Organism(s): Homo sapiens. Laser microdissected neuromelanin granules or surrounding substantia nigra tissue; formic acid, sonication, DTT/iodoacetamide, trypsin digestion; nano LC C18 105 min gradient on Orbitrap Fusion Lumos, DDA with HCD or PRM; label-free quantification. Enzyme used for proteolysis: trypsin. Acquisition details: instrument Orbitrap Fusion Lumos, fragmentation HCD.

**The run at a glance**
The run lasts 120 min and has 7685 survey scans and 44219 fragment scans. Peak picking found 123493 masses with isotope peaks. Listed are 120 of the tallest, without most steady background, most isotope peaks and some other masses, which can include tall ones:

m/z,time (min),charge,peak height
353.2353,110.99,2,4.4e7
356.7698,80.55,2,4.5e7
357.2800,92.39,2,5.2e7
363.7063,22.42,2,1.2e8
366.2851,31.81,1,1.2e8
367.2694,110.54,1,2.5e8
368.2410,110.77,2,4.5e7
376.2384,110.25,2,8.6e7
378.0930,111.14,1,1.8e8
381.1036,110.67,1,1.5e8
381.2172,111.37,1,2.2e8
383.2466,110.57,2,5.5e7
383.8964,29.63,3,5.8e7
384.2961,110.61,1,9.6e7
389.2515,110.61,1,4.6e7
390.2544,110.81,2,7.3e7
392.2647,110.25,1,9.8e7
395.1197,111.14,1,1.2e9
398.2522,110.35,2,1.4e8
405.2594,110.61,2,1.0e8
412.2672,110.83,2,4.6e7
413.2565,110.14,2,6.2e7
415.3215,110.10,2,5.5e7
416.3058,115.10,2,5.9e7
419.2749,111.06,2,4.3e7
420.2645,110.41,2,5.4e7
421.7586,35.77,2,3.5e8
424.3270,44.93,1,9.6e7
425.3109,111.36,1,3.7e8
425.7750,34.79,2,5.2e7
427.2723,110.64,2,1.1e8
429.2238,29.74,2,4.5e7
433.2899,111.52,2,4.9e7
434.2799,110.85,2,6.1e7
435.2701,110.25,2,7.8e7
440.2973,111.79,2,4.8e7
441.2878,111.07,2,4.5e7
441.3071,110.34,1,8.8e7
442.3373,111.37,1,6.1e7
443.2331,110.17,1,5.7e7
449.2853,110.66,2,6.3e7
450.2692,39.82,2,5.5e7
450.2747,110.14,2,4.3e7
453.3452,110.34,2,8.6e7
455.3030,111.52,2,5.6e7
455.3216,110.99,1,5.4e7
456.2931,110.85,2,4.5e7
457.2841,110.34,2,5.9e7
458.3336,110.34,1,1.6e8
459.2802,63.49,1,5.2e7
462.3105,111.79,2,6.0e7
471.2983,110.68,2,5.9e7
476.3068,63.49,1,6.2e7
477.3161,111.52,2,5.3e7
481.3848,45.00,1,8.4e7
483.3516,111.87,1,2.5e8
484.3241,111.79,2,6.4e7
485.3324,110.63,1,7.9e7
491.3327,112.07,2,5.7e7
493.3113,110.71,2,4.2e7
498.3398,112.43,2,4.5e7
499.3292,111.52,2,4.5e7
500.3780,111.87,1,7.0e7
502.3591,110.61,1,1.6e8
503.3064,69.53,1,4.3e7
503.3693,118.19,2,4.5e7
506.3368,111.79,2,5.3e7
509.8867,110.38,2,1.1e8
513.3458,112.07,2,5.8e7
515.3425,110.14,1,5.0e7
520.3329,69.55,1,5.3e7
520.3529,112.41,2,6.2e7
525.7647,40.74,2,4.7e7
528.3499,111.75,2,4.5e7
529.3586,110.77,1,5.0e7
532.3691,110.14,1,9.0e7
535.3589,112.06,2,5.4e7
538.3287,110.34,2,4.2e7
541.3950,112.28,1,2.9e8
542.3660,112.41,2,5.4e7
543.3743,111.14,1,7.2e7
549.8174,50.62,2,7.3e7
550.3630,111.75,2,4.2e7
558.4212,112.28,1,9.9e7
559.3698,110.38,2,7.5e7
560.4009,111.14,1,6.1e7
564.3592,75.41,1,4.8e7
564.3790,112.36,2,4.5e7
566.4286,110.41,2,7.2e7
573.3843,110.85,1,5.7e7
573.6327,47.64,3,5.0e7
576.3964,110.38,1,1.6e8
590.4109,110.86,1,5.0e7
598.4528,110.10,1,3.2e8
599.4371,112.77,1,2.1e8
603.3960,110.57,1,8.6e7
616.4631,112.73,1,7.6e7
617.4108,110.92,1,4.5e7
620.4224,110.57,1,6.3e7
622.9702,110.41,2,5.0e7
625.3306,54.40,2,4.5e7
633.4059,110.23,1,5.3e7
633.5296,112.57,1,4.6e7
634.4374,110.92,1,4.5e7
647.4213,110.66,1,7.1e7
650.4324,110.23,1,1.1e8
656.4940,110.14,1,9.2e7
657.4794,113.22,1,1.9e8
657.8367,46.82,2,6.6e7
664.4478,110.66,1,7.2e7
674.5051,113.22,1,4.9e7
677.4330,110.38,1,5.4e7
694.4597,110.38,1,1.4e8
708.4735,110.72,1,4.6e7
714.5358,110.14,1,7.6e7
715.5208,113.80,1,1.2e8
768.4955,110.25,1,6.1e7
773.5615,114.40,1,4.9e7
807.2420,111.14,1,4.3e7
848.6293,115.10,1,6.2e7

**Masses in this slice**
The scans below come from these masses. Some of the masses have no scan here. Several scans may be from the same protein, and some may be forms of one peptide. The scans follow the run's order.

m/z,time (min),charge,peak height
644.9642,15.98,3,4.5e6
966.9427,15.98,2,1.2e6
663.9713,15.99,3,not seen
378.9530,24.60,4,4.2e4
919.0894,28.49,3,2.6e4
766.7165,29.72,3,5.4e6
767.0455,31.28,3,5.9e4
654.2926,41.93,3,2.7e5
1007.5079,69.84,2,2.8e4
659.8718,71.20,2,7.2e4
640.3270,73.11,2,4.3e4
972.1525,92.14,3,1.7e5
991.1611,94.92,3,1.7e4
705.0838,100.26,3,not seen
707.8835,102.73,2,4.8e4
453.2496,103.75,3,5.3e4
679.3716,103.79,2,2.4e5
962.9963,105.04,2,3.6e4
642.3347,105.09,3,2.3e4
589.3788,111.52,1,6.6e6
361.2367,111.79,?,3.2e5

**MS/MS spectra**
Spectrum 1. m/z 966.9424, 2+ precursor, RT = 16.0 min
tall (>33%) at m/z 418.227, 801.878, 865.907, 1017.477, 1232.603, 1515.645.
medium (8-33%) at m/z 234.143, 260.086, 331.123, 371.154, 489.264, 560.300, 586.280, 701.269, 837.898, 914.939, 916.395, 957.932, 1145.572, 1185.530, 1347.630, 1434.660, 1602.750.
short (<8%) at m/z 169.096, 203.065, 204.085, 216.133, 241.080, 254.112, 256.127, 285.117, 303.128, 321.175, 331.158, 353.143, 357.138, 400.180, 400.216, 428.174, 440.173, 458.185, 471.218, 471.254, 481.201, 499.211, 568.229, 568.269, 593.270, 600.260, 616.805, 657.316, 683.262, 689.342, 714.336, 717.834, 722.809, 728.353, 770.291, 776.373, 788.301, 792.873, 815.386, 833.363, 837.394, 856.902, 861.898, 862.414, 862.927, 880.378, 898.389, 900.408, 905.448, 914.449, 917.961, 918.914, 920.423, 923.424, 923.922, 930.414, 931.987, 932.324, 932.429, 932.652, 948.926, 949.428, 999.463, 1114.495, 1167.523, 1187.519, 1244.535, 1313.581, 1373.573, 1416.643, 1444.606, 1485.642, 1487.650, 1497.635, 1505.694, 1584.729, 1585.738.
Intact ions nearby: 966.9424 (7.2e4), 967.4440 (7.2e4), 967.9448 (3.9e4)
Matches: {"SDGAPASDSKPGSSEAAPSSK": "99%"}
From: Brain acid soluble protein 1 (BASP1, P80723)
Ion assignments: 169.096 is AP internal, 203.065 is b2+, 216.133 is y2-H2O+, 234.143 is y2+, 256.127 is PAS internal, 260.086 is b3+, 303.128 is a4+, 321.175 is y3+, 331.123 is b4+, 331.158 is DSK internal, 371.154 is PASD internal, 400.180 is a5+, 400.216 is y4-H2O+, 418.227 is y4+, 428.174 is b5+, 458.185 is PASDS internal, 471.218 is a6+, 471.254 is y5-H2O+, 481.201 is b6-H2O+, 489.264 is y5+, 499.211 is b6+, 560.300 is y6+, 568.229 is b7-H2O+, 586.280 is PASDSK internal, 616.805 is y13++, 683.262 is b8-H2O+, 689.342 is y7+, 701.269 is b8+, 717.834 is y15++, 722.809 is b16++, 770.291 is b9-H2O+, 776.373 is y8+, 788.301 is b9+, 792.873 is y17-H2O++, 801.878 is y17++, 837.394 is y18++, 837.898 is y18++ iso1, 856.902 is y19-H2O++, 865.907 is y19++, 898.389 is b10-H2O+, 916.395 is b10+, 920.423 is y10+, 923.424 is y20++, 923.922 is y20++ iso1, 957.932 is prec-H2O++, 999.463 is y11-H2O+, 1017.477 is y11+, 1145.572 is y12+, 1232.603 is y13+, 1244.535 is b14+, 1347.630 is y14+, 1373.573 is b15+, 1416.643 is y15-H2O+, 1434.660 is y15+, 1444.606 is b16+, 1487.650 is a17+, 1497.635 is b17-H2O+, 1505.694 is y16+, 1515.645 is b17+, 1584.729 is y17-H2O+, 1585.738 is y17-H2O+ iso1, 1602.750 is y17+

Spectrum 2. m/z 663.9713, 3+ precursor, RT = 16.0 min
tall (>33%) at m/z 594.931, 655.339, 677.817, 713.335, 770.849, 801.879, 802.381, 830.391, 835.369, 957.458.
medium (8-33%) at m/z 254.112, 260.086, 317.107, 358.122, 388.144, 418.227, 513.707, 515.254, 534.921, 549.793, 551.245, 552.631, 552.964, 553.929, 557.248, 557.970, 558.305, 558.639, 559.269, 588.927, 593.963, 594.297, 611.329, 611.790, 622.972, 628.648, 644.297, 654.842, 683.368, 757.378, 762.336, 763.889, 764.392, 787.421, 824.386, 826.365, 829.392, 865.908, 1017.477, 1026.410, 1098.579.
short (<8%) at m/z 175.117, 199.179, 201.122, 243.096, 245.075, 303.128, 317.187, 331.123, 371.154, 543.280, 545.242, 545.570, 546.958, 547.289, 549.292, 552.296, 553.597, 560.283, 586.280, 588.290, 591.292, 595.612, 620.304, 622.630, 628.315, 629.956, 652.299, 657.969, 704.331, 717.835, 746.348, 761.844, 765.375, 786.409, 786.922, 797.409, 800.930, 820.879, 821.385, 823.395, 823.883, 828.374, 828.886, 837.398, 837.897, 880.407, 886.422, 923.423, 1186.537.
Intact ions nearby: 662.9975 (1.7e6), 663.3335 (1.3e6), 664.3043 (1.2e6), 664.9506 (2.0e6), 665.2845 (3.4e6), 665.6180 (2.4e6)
Matches: {"(+57.02)-SDGAPASDSKPGSSEAAPSSK": "35%"}
From: Brain acid soluble protein 1 (BASP1, P80723), if the peptide is right
Ion assignments: 260.086 is b2+, 317.107 is b3+, 388.144 is b4+, 418.227 is y4+, 657.969 is prec-H2O+++, 717.835 is y15++, 801.879 is y17++, 802.381 is y17++ iso1, 826.365 is b18-H2O++, 828.886 is y18-NH3++, 835.369 is b18++, 837.398 is y18++, 837.897 is y18++ iso1, 865.908 is y19++, 923.423 is y20++, 1017.477 is y11+

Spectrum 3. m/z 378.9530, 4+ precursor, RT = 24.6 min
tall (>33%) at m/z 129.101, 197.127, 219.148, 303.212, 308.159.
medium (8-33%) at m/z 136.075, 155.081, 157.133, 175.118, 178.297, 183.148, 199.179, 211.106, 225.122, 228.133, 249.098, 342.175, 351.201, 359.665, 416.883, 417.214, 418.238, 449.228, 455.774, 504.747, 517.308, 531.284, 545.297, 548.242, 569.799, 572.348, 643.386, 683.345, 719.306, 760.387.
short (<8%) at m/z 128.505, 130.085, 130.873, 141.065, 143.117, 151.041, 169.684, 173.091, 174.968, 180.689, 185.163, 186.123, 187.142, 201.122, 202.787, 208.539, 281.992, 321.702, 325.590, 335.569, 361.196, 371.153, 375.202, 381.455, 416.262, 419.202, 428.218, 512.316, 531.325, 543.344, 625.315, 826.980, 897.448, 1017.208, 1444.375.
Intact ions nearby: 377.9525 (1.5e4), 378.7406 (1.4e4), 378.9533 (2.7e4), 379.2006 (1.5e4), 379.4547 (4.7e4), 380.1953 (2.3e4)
Matches: {"FVQLQHNDIDKR": "99%"}
From: Cytoplasmic polyadenylation element-binding protein 3 (CPEB3, Q8NE35)
Ion assignments: 175.118 is y1+, 219.148 is a2+, 303.212 is y2+, 375.202 is b3+, 418.238 is y3+, 449.228 is y7++, 504.747 is y8-NH3++, 531.325 is y4+, 569.799 is y9++, 625.315 is y10-NH3++, 760.387 is y6+, 897.448 is y7+

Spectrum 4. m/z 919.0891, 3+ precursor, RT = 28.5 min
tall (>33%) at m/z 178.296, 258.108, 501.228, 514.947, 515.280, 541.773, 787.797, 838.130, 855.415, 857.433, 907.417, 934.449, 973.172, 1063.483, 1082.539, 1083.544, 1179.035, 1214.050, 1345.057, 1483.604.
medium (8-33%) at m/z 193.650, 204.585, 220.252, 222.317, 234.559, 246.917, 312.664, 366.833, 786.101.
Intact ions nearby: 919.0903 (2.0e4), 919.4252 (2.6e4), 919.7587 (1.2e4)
Matches: {"AEGAATEEEGTPK(+57.02)ESEPQAAAEPAEAK": "15%", "AEGAATEEEGTPKE(+57.02)SEPQAAAEPAEAK": "10%", "AEGAATEEEGTPKESE(+57.02)PQAAAEPAEAK": "10%"}
From: Brain acid soluble protein 1 (BASP1, P80723), if the peptide is right
Ion assignments for the leading candidate: 258.108 is b3+, 501.228 is b6+, 515.280 is y5+, 541.773 is y11++, 855.415 is y16++, 857.433 is y9+, 934.449 is y18++, 1063.483 is y20++, 1082.539 is y11+, 1083.544 is y11+ iso1, 1214.050 is y23++

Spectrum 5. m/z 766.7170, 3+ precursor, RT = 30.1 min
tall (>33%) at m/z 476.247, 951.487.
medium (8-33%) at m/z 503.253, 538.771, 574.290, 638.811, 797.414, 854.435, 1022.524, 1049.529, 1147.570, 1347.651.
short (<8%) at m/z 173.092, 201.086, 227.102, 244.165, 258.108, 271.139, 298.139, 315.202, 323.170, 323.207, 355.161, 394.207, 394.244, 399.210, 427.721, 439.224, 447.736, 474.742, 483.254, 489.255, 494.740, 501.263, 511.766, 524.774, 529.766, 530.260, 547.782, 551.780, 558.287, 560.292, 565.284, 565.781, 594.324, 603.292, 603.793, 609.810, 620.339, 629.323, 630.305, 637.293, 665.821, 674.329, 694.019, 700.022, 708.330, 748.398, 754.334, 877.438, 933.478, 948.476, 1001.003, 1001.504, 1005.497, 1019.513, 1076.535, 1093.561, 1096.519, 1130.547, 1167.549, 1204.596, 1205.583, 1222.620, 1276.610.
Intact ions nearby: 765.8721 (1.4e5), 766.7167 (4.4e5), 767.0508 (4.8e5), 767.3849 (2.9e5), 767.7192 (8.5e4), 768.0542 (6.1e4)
Matches: {"AEPPKAPEQEQAAPGPAAGGEAPK": "90%", "AEPPKAPEQQEAAPGPAAGGEAPK": "5%"}
From: Brain acid soluble protein 1 (BASP1, P80723)
Ion assignments for the leading candidate: 173.092 is a2+, 201.086 is b2+, 227.102 is EP internal, 244.165 is y2+, 258.108 is EQ internal, 271.139 is QAA internal, 298.139 is b3+, 315.202 is y3+, 323.170 is APGP internal, 323.207 is PPK internal, 355.161 is PEQ internal, 394.207 is PGPAA internal, 394.244 is PPKA internal, 399.210 is y9++, 427.721 is y10++, 474.742 is b9++, 476.247 is y11++, 483.254 is y5-H2O+, 501.263 is y5+, 503.253 is y12-NH3++, 511.766 is y12++, 530.260 is b10-H2O++, 538.771 is y13-NH3++, 558.287 is y6+, 594.324 is b6+, 603.292 is b11++, 603.793 is b11++ iso1, 620.339 is PPKAPE internal, 629.323 is y7+, 638.811 is b12++, 665.821 is b13-NH3++, 674.329 is b13++, 700.022 is y22+++, 797.414 is y9+, 854.435 is y10+, 933.478 is y11-H2O+, 948.476 is b9+, 951.487 is y11+, 1001.003 is y21++, 1001.504 is y21++ iso1, 1005.497 is y12-NH3+, 1022.524 is y12+, 1049.529 is y22++, 1093.561 is y13+, 1204.596 is y14-NH3+, 1205.583 is b11+, 1276.610 is b12+, 1347.651 is b13+

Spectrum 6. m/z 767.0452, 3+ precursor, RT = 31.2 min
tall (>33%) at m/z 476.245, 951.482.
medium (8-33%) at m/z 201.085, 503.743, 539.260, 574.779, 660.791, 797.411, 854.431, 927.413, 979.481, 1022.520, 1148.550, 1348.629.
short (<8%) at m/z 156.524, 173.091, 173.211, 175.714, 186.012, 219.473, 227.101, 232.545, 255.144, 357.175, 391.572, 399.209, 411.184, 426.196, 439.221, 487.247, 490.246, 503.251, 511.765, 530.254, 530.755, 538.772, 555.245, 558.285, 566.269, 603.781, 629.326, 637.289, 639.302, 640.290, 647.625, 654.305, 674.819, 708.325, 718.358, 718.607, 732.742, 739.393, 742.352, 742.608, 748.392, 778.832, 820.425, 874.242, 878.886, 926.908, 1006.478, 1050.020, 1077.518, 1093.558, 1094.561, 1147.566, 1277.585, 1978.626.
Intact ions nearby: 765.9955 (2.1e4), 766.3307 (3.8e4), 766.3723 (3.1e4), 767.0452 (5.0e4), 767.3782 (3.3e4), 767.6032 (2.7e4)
Relative to scan 5, this peptide measures about 0.98 Da heavier. Shared peaks include scan 5's y9+, y9++, y10+, y11+, y11++, y12+, y12++ and y13+. Shifted by that mass, divided by the ion's charge: scan 5's b11++ to 603.781, b12+ to 1277.585, b12++ to 639.302, b13+ to 1348.629, b13++ to 674.819.
Matches: {"AEPPKAPEQEQ(+0.98)AAPGPAAGGEAPK": "90%"}
From: Brain acid soluble protein 1 (BASP1, P80723)
Ion assignments: 173.091 is a2+, 201.085 is b2+, 227.101 is EP internal, 399.209 is y9++, 426.196 is APEQ internal, 476.245 is y11++, 503.251 is y12-NH3++, 511.765 is y12++, 530.254 is b10-H2O++, 538.772 is y13-NH3++, 539.260 is b10++, 558.285 is y6+, 603.781 is b11++, 629.326 is y7+, 639.302 is b12++, 674.819 is b13++, 797.411 is y9+, 854.431 is y10+, 951.482 is y11+, 1022.520 is y12+, 1050.020 is y22++, 1077.518 is b10+, 1093.558 is y13+, 1094.561 is y13+ iso1, 1277.585 is b12+, 1348.629 is b13+

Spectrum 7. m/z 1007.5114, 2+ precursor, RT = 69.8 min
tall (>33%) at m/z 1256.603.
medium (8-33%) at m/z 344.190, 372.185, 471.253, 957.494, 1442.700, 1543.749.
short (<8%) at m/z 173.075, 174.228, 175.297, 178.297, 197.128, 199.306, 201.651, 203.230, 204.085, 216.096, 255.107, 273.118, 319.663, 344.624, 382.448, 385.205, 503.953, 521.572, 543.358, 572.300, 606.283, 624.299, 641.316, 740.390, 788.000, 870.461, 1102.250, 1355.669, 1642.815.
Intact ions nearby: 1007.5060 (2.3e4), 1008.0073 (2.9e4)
Matches: {"(+57.02)-GTGVVTSVPSDSPDDIAALR": "70%"}
From: Leucine--tRNA ligase, cytoplasmic (LARS1, Q9P2J5), if the peptide is right
Ion assignments: 197.128 is VP internal, 216.096 is b2+, 255.107 is b3-H2O+, 273.118 is b3+, 344.190 is a4+, 372.185 is b4+, 385.205 is TSVP internal, 471.253 is b5+, 543.358 is y5+, 572.300 is b6+, 641.316 is b7-H2O+, 740.390 is b8-H2O+, 870.461 is y8+, 957.494 is y9+, 1256.603 is y12+, 1355.669 is y13+, 1442.700 is y14+, 1543.749 is y15+, 1642.815 is y16+

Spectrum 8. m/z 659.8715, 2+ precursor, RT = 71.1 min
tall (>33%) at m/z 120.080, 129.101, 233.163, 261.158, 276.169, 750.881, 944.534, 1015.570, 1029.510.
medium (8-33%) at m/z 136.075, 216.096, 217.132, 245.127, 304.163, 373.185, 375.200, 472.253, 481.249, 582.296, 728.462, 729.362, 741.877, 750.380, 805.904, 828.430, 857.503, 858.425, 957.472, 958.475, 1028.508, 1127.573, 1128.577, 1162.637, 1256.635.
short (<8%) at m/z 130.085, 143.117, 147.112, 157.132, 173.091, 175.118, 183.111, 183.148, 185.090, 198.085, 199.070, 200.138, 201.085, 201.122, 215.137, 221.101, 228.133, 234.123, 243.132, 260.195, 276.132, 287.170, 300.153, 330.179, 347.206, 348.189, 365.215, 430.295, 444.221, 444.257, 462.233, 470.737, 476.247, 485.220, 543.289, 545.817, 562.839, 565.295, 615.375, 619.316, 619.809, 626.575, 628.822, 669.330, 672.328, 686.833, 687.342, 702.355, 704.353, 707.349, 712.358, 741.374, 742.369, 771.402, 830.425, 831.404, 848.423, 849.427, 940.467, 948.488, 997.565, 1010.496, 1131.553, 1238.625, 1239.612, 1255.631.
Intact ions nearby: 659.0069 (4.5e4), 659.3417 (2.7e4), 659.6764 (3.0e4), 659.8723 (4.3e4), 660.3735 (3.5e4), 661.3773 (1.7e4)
Matches: {"(+57.02)-VFASELNAGIIK": "80%"}
From: Leucine--tRNA ligase, cytoplasmic (LARS1, Q9P2J5), if the peptide is right
Ion assignments: 120.080 is imm F, 129.101 is a1+, 130.085 is y1-NH3+, 147.112 is y1+, 260.195 is y2+, 276.169 is a2+, 304.163 is b2+, 347.206 is a3+, 375.200 is b3+, 430.295 is y4+, 444.221 is b4-H2O+, 462.233 is b4+, 615.375 is y6+, 704.353 is b6+, 728.462 is y7+, 857.503 is y8+, 944.534 is y9+, 997.565 is y10-H2O+, 1015.570 is y10+, 1162.637 is y11+

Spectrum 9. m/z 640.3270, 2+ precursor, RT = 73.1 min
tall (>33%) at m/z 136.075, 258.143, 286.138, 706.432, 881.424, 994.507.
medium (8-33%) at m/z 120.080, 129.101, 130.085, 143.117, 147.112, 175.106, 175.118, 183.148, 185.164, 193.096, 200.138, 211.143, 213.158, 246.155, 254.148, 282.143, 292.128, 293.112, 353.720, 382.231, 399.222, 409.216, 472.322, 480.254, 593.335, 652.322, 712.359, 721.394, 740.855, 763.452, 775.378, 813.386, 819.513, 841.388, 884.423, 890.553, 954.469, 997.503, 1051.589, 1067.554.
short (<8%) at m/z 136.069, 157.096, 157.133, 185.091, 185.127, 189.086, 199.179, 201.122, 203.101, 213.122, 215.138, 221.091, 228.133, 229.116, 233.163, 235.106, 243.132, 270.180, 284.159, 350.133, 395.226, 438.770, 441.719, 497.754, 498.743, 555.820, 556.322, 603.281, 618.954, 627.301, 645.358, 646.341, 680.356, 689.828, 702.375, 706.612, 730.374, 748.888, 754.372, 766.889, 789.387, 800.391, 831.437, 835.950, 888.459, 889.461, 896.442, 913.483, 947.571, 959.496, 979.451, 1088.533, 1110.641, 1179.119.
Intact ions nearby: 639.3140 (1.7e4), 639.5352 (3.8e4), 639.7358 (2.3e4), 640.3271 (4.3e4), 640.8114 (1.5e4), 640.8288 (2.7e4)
Matches: {"(+57.02)-DIIC(+57.02)QIAYAR": "60%", "D(+57.02)IIC(+57.02)QIAYAR": "10%"}
From: Large ribosomal subunit protein uL18 (RPL5, P46777), if the peptide is right
Ion assignments for the leading candidate: 136.075 is imm Y, 175.118 is y1+, 246.155 is y2+, 258.143 is a2+, 286.138 is b2+, 399.222 is b3+, 409.216 is y3+, 480.254 is y4+, 497.754 is y8++, 593.335 is y5+, 721.394 is y6+, 800.391 is b6+, 881.424 is y7+, 994.507 is y8+

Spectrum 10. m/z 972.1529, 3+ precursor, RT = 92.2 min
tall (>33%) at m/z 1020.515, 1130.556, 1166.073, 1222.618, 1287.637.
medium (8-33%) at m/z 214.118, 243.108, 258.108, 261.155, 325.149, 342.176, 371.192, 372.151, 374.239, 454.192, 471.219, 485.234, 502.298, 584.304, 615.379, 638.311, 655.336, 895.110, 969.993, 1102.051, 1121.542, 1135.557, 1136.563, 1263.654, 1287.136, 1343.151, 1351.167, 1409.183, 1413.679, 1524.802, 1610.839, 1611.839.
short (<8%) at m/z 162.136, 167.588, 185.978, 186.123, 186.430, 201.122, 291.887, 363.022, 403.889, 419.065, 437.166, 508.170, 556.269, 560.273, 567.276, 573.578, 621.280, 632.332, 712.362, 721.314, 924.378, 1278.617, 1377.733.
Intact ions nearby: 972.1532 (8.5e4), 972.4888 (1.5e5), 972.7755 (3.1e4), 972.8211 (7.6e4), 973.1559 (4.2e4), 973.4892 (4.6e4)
Matches: {"VNQELAGYTGGDVSFIKEDFELQLNK": "98%"}
From: Sorting and assembly machinery component 50 homolog (SAMM50, Q9Y512)
Ion assignments: 186.123 is a2+, 214.118 is b2+, 243.108 is NQ internal, 258.108 is QE internal, 261.155 is y2+, 325.149 is b3-NH3+, 342.176 is b3+, 371.192 is QEL internal, 372.151 is NQE internal, 374.239 is y3+, 454.192 is b4-NH3+, 471.219 is b4+, 485.234 is NQEL internal, 502.298 is y4+, 567.276 is b5-NH3+, 584.304 is b5+, 615.379 is y5+, 632.332 is y10++, 638.311 is b6-NH3+, 655.336 is b6+, 712.362 is b7+, 969.993 is y17++, 1020.515 is y18++, 1102.051 is y19++, 1121.542 is y20-H2O++, 1130.556 is y20++, 1135.557 is y9+, 1136.563 is y9+ iso1, 1166.073 is y21++, 1222.618 is y22++, 1263.654 is y10+, 1278.617 is y23-NH3++, 1287.136 is y23++, 1287.637 is y23++ iso1, 1351.167 is y24++, 1610.839 is y13+, 1611.839 is y13+ iso1

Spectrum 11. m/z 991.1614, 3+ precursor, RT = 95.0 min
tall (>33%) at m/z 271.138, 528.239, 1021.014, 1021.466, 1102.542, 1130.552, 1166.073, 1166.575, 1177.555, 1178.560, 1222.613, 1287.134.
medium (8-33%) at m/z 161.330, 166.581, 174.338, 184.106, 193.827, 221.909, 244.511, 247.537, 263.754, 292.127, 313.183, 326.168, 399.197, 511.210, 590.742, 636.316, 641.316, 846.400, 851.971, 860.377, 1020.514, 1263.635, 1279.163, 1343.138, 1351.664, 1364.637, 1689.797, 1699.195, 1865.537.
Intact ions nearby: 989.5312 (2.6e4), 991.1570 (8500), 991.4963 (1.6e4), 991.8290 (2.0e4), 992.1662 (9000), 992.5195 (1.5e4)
Matches: {"(+57.02)-VNQELAGYTGGDVSFIKEDFELQLNK": "35%"}
From: Sorting and assembly machinery component 50 homolog (SAMM50, Q9Y512), if the peptide is right
Ion assignments: 271.138 is b2+, 292.127 is AGY internal, 399.197 is b3+, 511.210 is b4-NH3+, 528.239 is b4+, 641.316 is b5+, 1020.514 is y18++, 1021.014 is y18++ iso1, 1130.552 is y20++, 1166.073 is y21++, 1166.575 is y21++ iso1, 1222.613 is y22++, 1287.134 is y23++

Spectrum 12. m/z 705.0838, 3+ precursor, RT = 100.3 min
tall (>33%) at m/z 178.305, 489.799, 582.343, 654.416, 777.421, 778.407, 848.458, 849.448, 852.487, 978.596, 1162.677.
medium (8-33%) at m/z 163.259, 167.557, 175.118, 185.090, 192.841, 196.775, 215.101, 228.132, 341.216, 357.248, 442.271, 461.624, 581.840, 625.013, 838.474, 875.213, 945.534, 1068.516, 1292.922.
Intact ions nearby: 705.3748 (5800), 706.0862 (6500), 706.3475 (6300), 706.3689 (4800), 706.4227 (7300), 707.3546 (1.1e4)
Matches: {"AVGVGVGVGVGVPSPLNPISPLK": "90%"}
From: Cytoplasmic polyadenylation element-binding protein 3 (CPEB3, Q8NE35)
Ion assignments: 228.132 is b3+, 357.248 is y3+, 489.799 is y9++, 581.840 is y11++, 654.416 is y6+, 852.487 is b11+, 978.596 is y9+, 1162.677 is y11+

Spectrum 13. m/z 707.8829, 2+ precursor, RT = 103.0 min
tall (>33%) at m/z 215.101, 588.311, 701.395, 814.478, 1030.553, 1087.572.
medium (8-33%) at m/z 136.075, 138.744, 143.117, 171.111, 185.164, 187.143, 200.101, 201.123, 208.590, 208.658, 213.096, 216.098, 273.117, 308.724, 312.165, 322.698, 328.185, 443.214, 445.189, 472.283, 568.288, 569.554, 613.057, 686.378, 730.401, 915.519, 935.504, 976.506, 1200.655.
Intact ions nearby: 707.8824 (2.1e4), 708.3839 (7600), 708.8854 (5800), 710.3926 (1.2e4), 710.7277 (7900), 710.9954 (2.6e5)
Matches: {"VDIGDTIIYLVH(+57.02)": "90%"}
From: Leucine--tRNA ligase, cytoplasmic (LARS1, Q9P2J5)
Ion assignments: 136.075 is imm Y, 143.117 is IG-CO internal, 171.111 is IG internal, 213.096 is y1+, 215.101 is b2+, 312.165 is y2+, 328.185 is b3+, 588.311 is y4+, 701.395 is y5+, 814.478 is y6+, 915.519 is y7+, 1030.553 is y8+, 1087.572 is y9+, 1200.655 is y10+

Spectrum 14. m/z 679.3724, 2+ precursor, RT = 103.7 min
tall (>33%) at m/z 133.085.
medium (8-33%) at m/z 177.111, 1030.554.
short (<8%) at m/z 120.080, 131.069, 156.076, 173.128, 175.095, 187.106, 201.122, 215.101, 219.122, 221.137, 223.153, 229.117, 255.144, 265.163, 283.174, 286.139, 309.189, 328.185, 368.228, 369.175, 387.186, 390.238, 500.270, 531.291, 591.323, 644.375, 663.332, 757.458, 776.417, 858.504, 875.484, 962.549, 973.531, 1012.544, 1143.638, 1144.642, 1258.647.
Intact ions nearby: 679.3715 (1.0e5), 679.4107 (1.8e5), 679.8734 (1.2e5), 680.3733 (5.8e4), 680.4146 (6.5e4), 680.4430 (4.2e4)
Relative to scan 13, this peptide measures about 57.02 Da lighter. The peaks in common include that scan's b2+ and b3+. Moved by the same mass: that scan's y1+ to 156.076, y2+ to 255.144, y4+ to 531.291, y5+ to 644.375, y6+ to 757.458.
Matches: {"VDIGDTIIYLVH": "99%"}
From: Leucine--tRNA ligase, cytoplasmic (LARS1, Q9P2J5)
Ion assignments: 156.076 is y1+, 187.106 is a2+, 215.101 is b2+, 255.144 is y2+, 286.139 is DIG internal, 328.185 is b3+, 368.228 is y3+, 387.186 is IGDT internal, 390.238 is IIY internal, 531.291 is y4+, 644.375 is y5+, 757.458 is y6+, 858.504 is y7+, 973.531 is y8+, 1012.544 is y9-H2O+, 1030.554 is y9+, 1143.638 is y10+, 1144.642 is y10+ iso1

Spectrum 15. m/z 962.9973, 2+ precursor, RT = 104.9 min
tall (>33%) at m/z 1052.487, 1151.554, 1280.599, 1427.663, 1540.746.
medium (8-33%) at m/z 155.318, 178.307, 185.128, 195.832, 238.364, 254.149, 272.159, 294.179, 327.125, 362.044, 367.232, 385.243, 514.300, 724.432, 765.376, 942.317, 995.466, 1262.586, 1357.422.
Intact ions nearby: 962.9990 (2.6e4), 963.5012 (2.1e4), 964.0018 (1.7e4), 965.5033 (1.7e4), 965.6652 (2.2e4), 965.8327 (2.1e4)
Matches: {"ALSILFEVGTEENLDFK": "99%"}
From: Receptor-type tyrosine-protein phosphatase zeta (PTPRZ1, P23471)
Ion assignments: 185.128 is b2+, 254.149 is b3-H2O+, 272.159 is b3+, 294.179 is y2+, 367.232 is b4-H2O+, 385.243 is b4+, 765.376 is y6+, 995.466 is y8+, 1052.487 is y9+, 1151.554 is y10+, 1262.586 is y11-H2O+, 1280.599 is y11+, 1427.663 is y12+, 1540.746 is y13+

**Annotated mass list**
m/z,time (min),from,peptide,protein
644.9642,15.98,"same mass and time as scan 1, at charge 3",SDGAPASDSKPGSSEAAPSSK,BASP1
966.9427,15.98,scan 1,SDGAPASDSKPGSSEAAPSSK,BASP1
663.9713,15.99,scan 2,(+57.02)-SDGAPASDSKPGSSEAAPSSK (only a guess),"BASP1, if the peptide is right"
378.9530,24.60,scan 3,FVQLQHNDIDKR,CPEB3
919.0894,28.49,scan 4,AEGAATEEEGTPK(+57.02)ESEPQAAAEPAEAK (only a guess),"BASP1, if the peptide is right"
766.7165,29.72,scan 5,AEPPKAPEQEQAAPGPAAGGEAPK,BASP1
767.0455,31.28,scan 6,AEPPKAPEQEQ(+0.98)AAPGPAAGGEAPK,BASP1
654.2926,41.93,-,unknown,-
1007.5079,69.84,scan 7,(+57.02)-GTGVVTSVPSDSPDDIAALR (uncertain),"LARS1, if the peptide is right"
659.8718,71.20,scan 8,(+57.02)-VFASELNAGIIK (uncertain),"LARS1, if the peptide is right"
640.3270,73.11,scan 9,(+57.02)-DIIC(+57.02)QIAYAR (uncertain),"RPL5, if the peptide is right"
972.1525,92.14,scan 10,VNQELAGYTGGDVSFIKEDFELQLNK,SAMM50
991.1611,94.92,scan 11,(+57.02)-VNQELAGYTGGDVSFIKEDFELQLNK (only a guess),"SAMM50, if the peptide is right"
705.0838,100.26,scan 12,AVGVGVGVGVGVPSPLNPISPLK,CPEB3
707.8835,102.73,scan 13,VDIGDTIIYLVH(+57.02),LARS1
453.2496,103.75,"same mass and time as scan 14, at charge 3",VDIGDTIIYLVH,LARS1
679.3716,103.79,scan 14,VDIGDTIIYLVH,LARS1
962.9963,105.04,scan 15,ALSILFEVGTEENLDFK,PTPRZ1
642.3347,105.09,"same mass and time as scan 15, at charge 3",ALSILFEVGTEENLDFK,PTPRZ1
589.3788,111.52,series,"probably an ethoxylated polymer, one of a series with steps of C2H4O",-
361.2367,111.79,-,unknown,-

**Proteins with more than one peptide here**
- Scans 1, 5 and 6: 2 peptides of Brain acid soluble protein 1 (BASP1, P80723). These scans cover residues 98-121 and 164-184 of its 227 residues. Scans 2 and 4 may belong here too.
- Scans 3 and 12: 2 peptides of Cytoplasmic polyadenylation element-binding protein 3 (CPEB3, Q8NE35). These scans cover residues 271-293 and 612-623 of its 698 residues.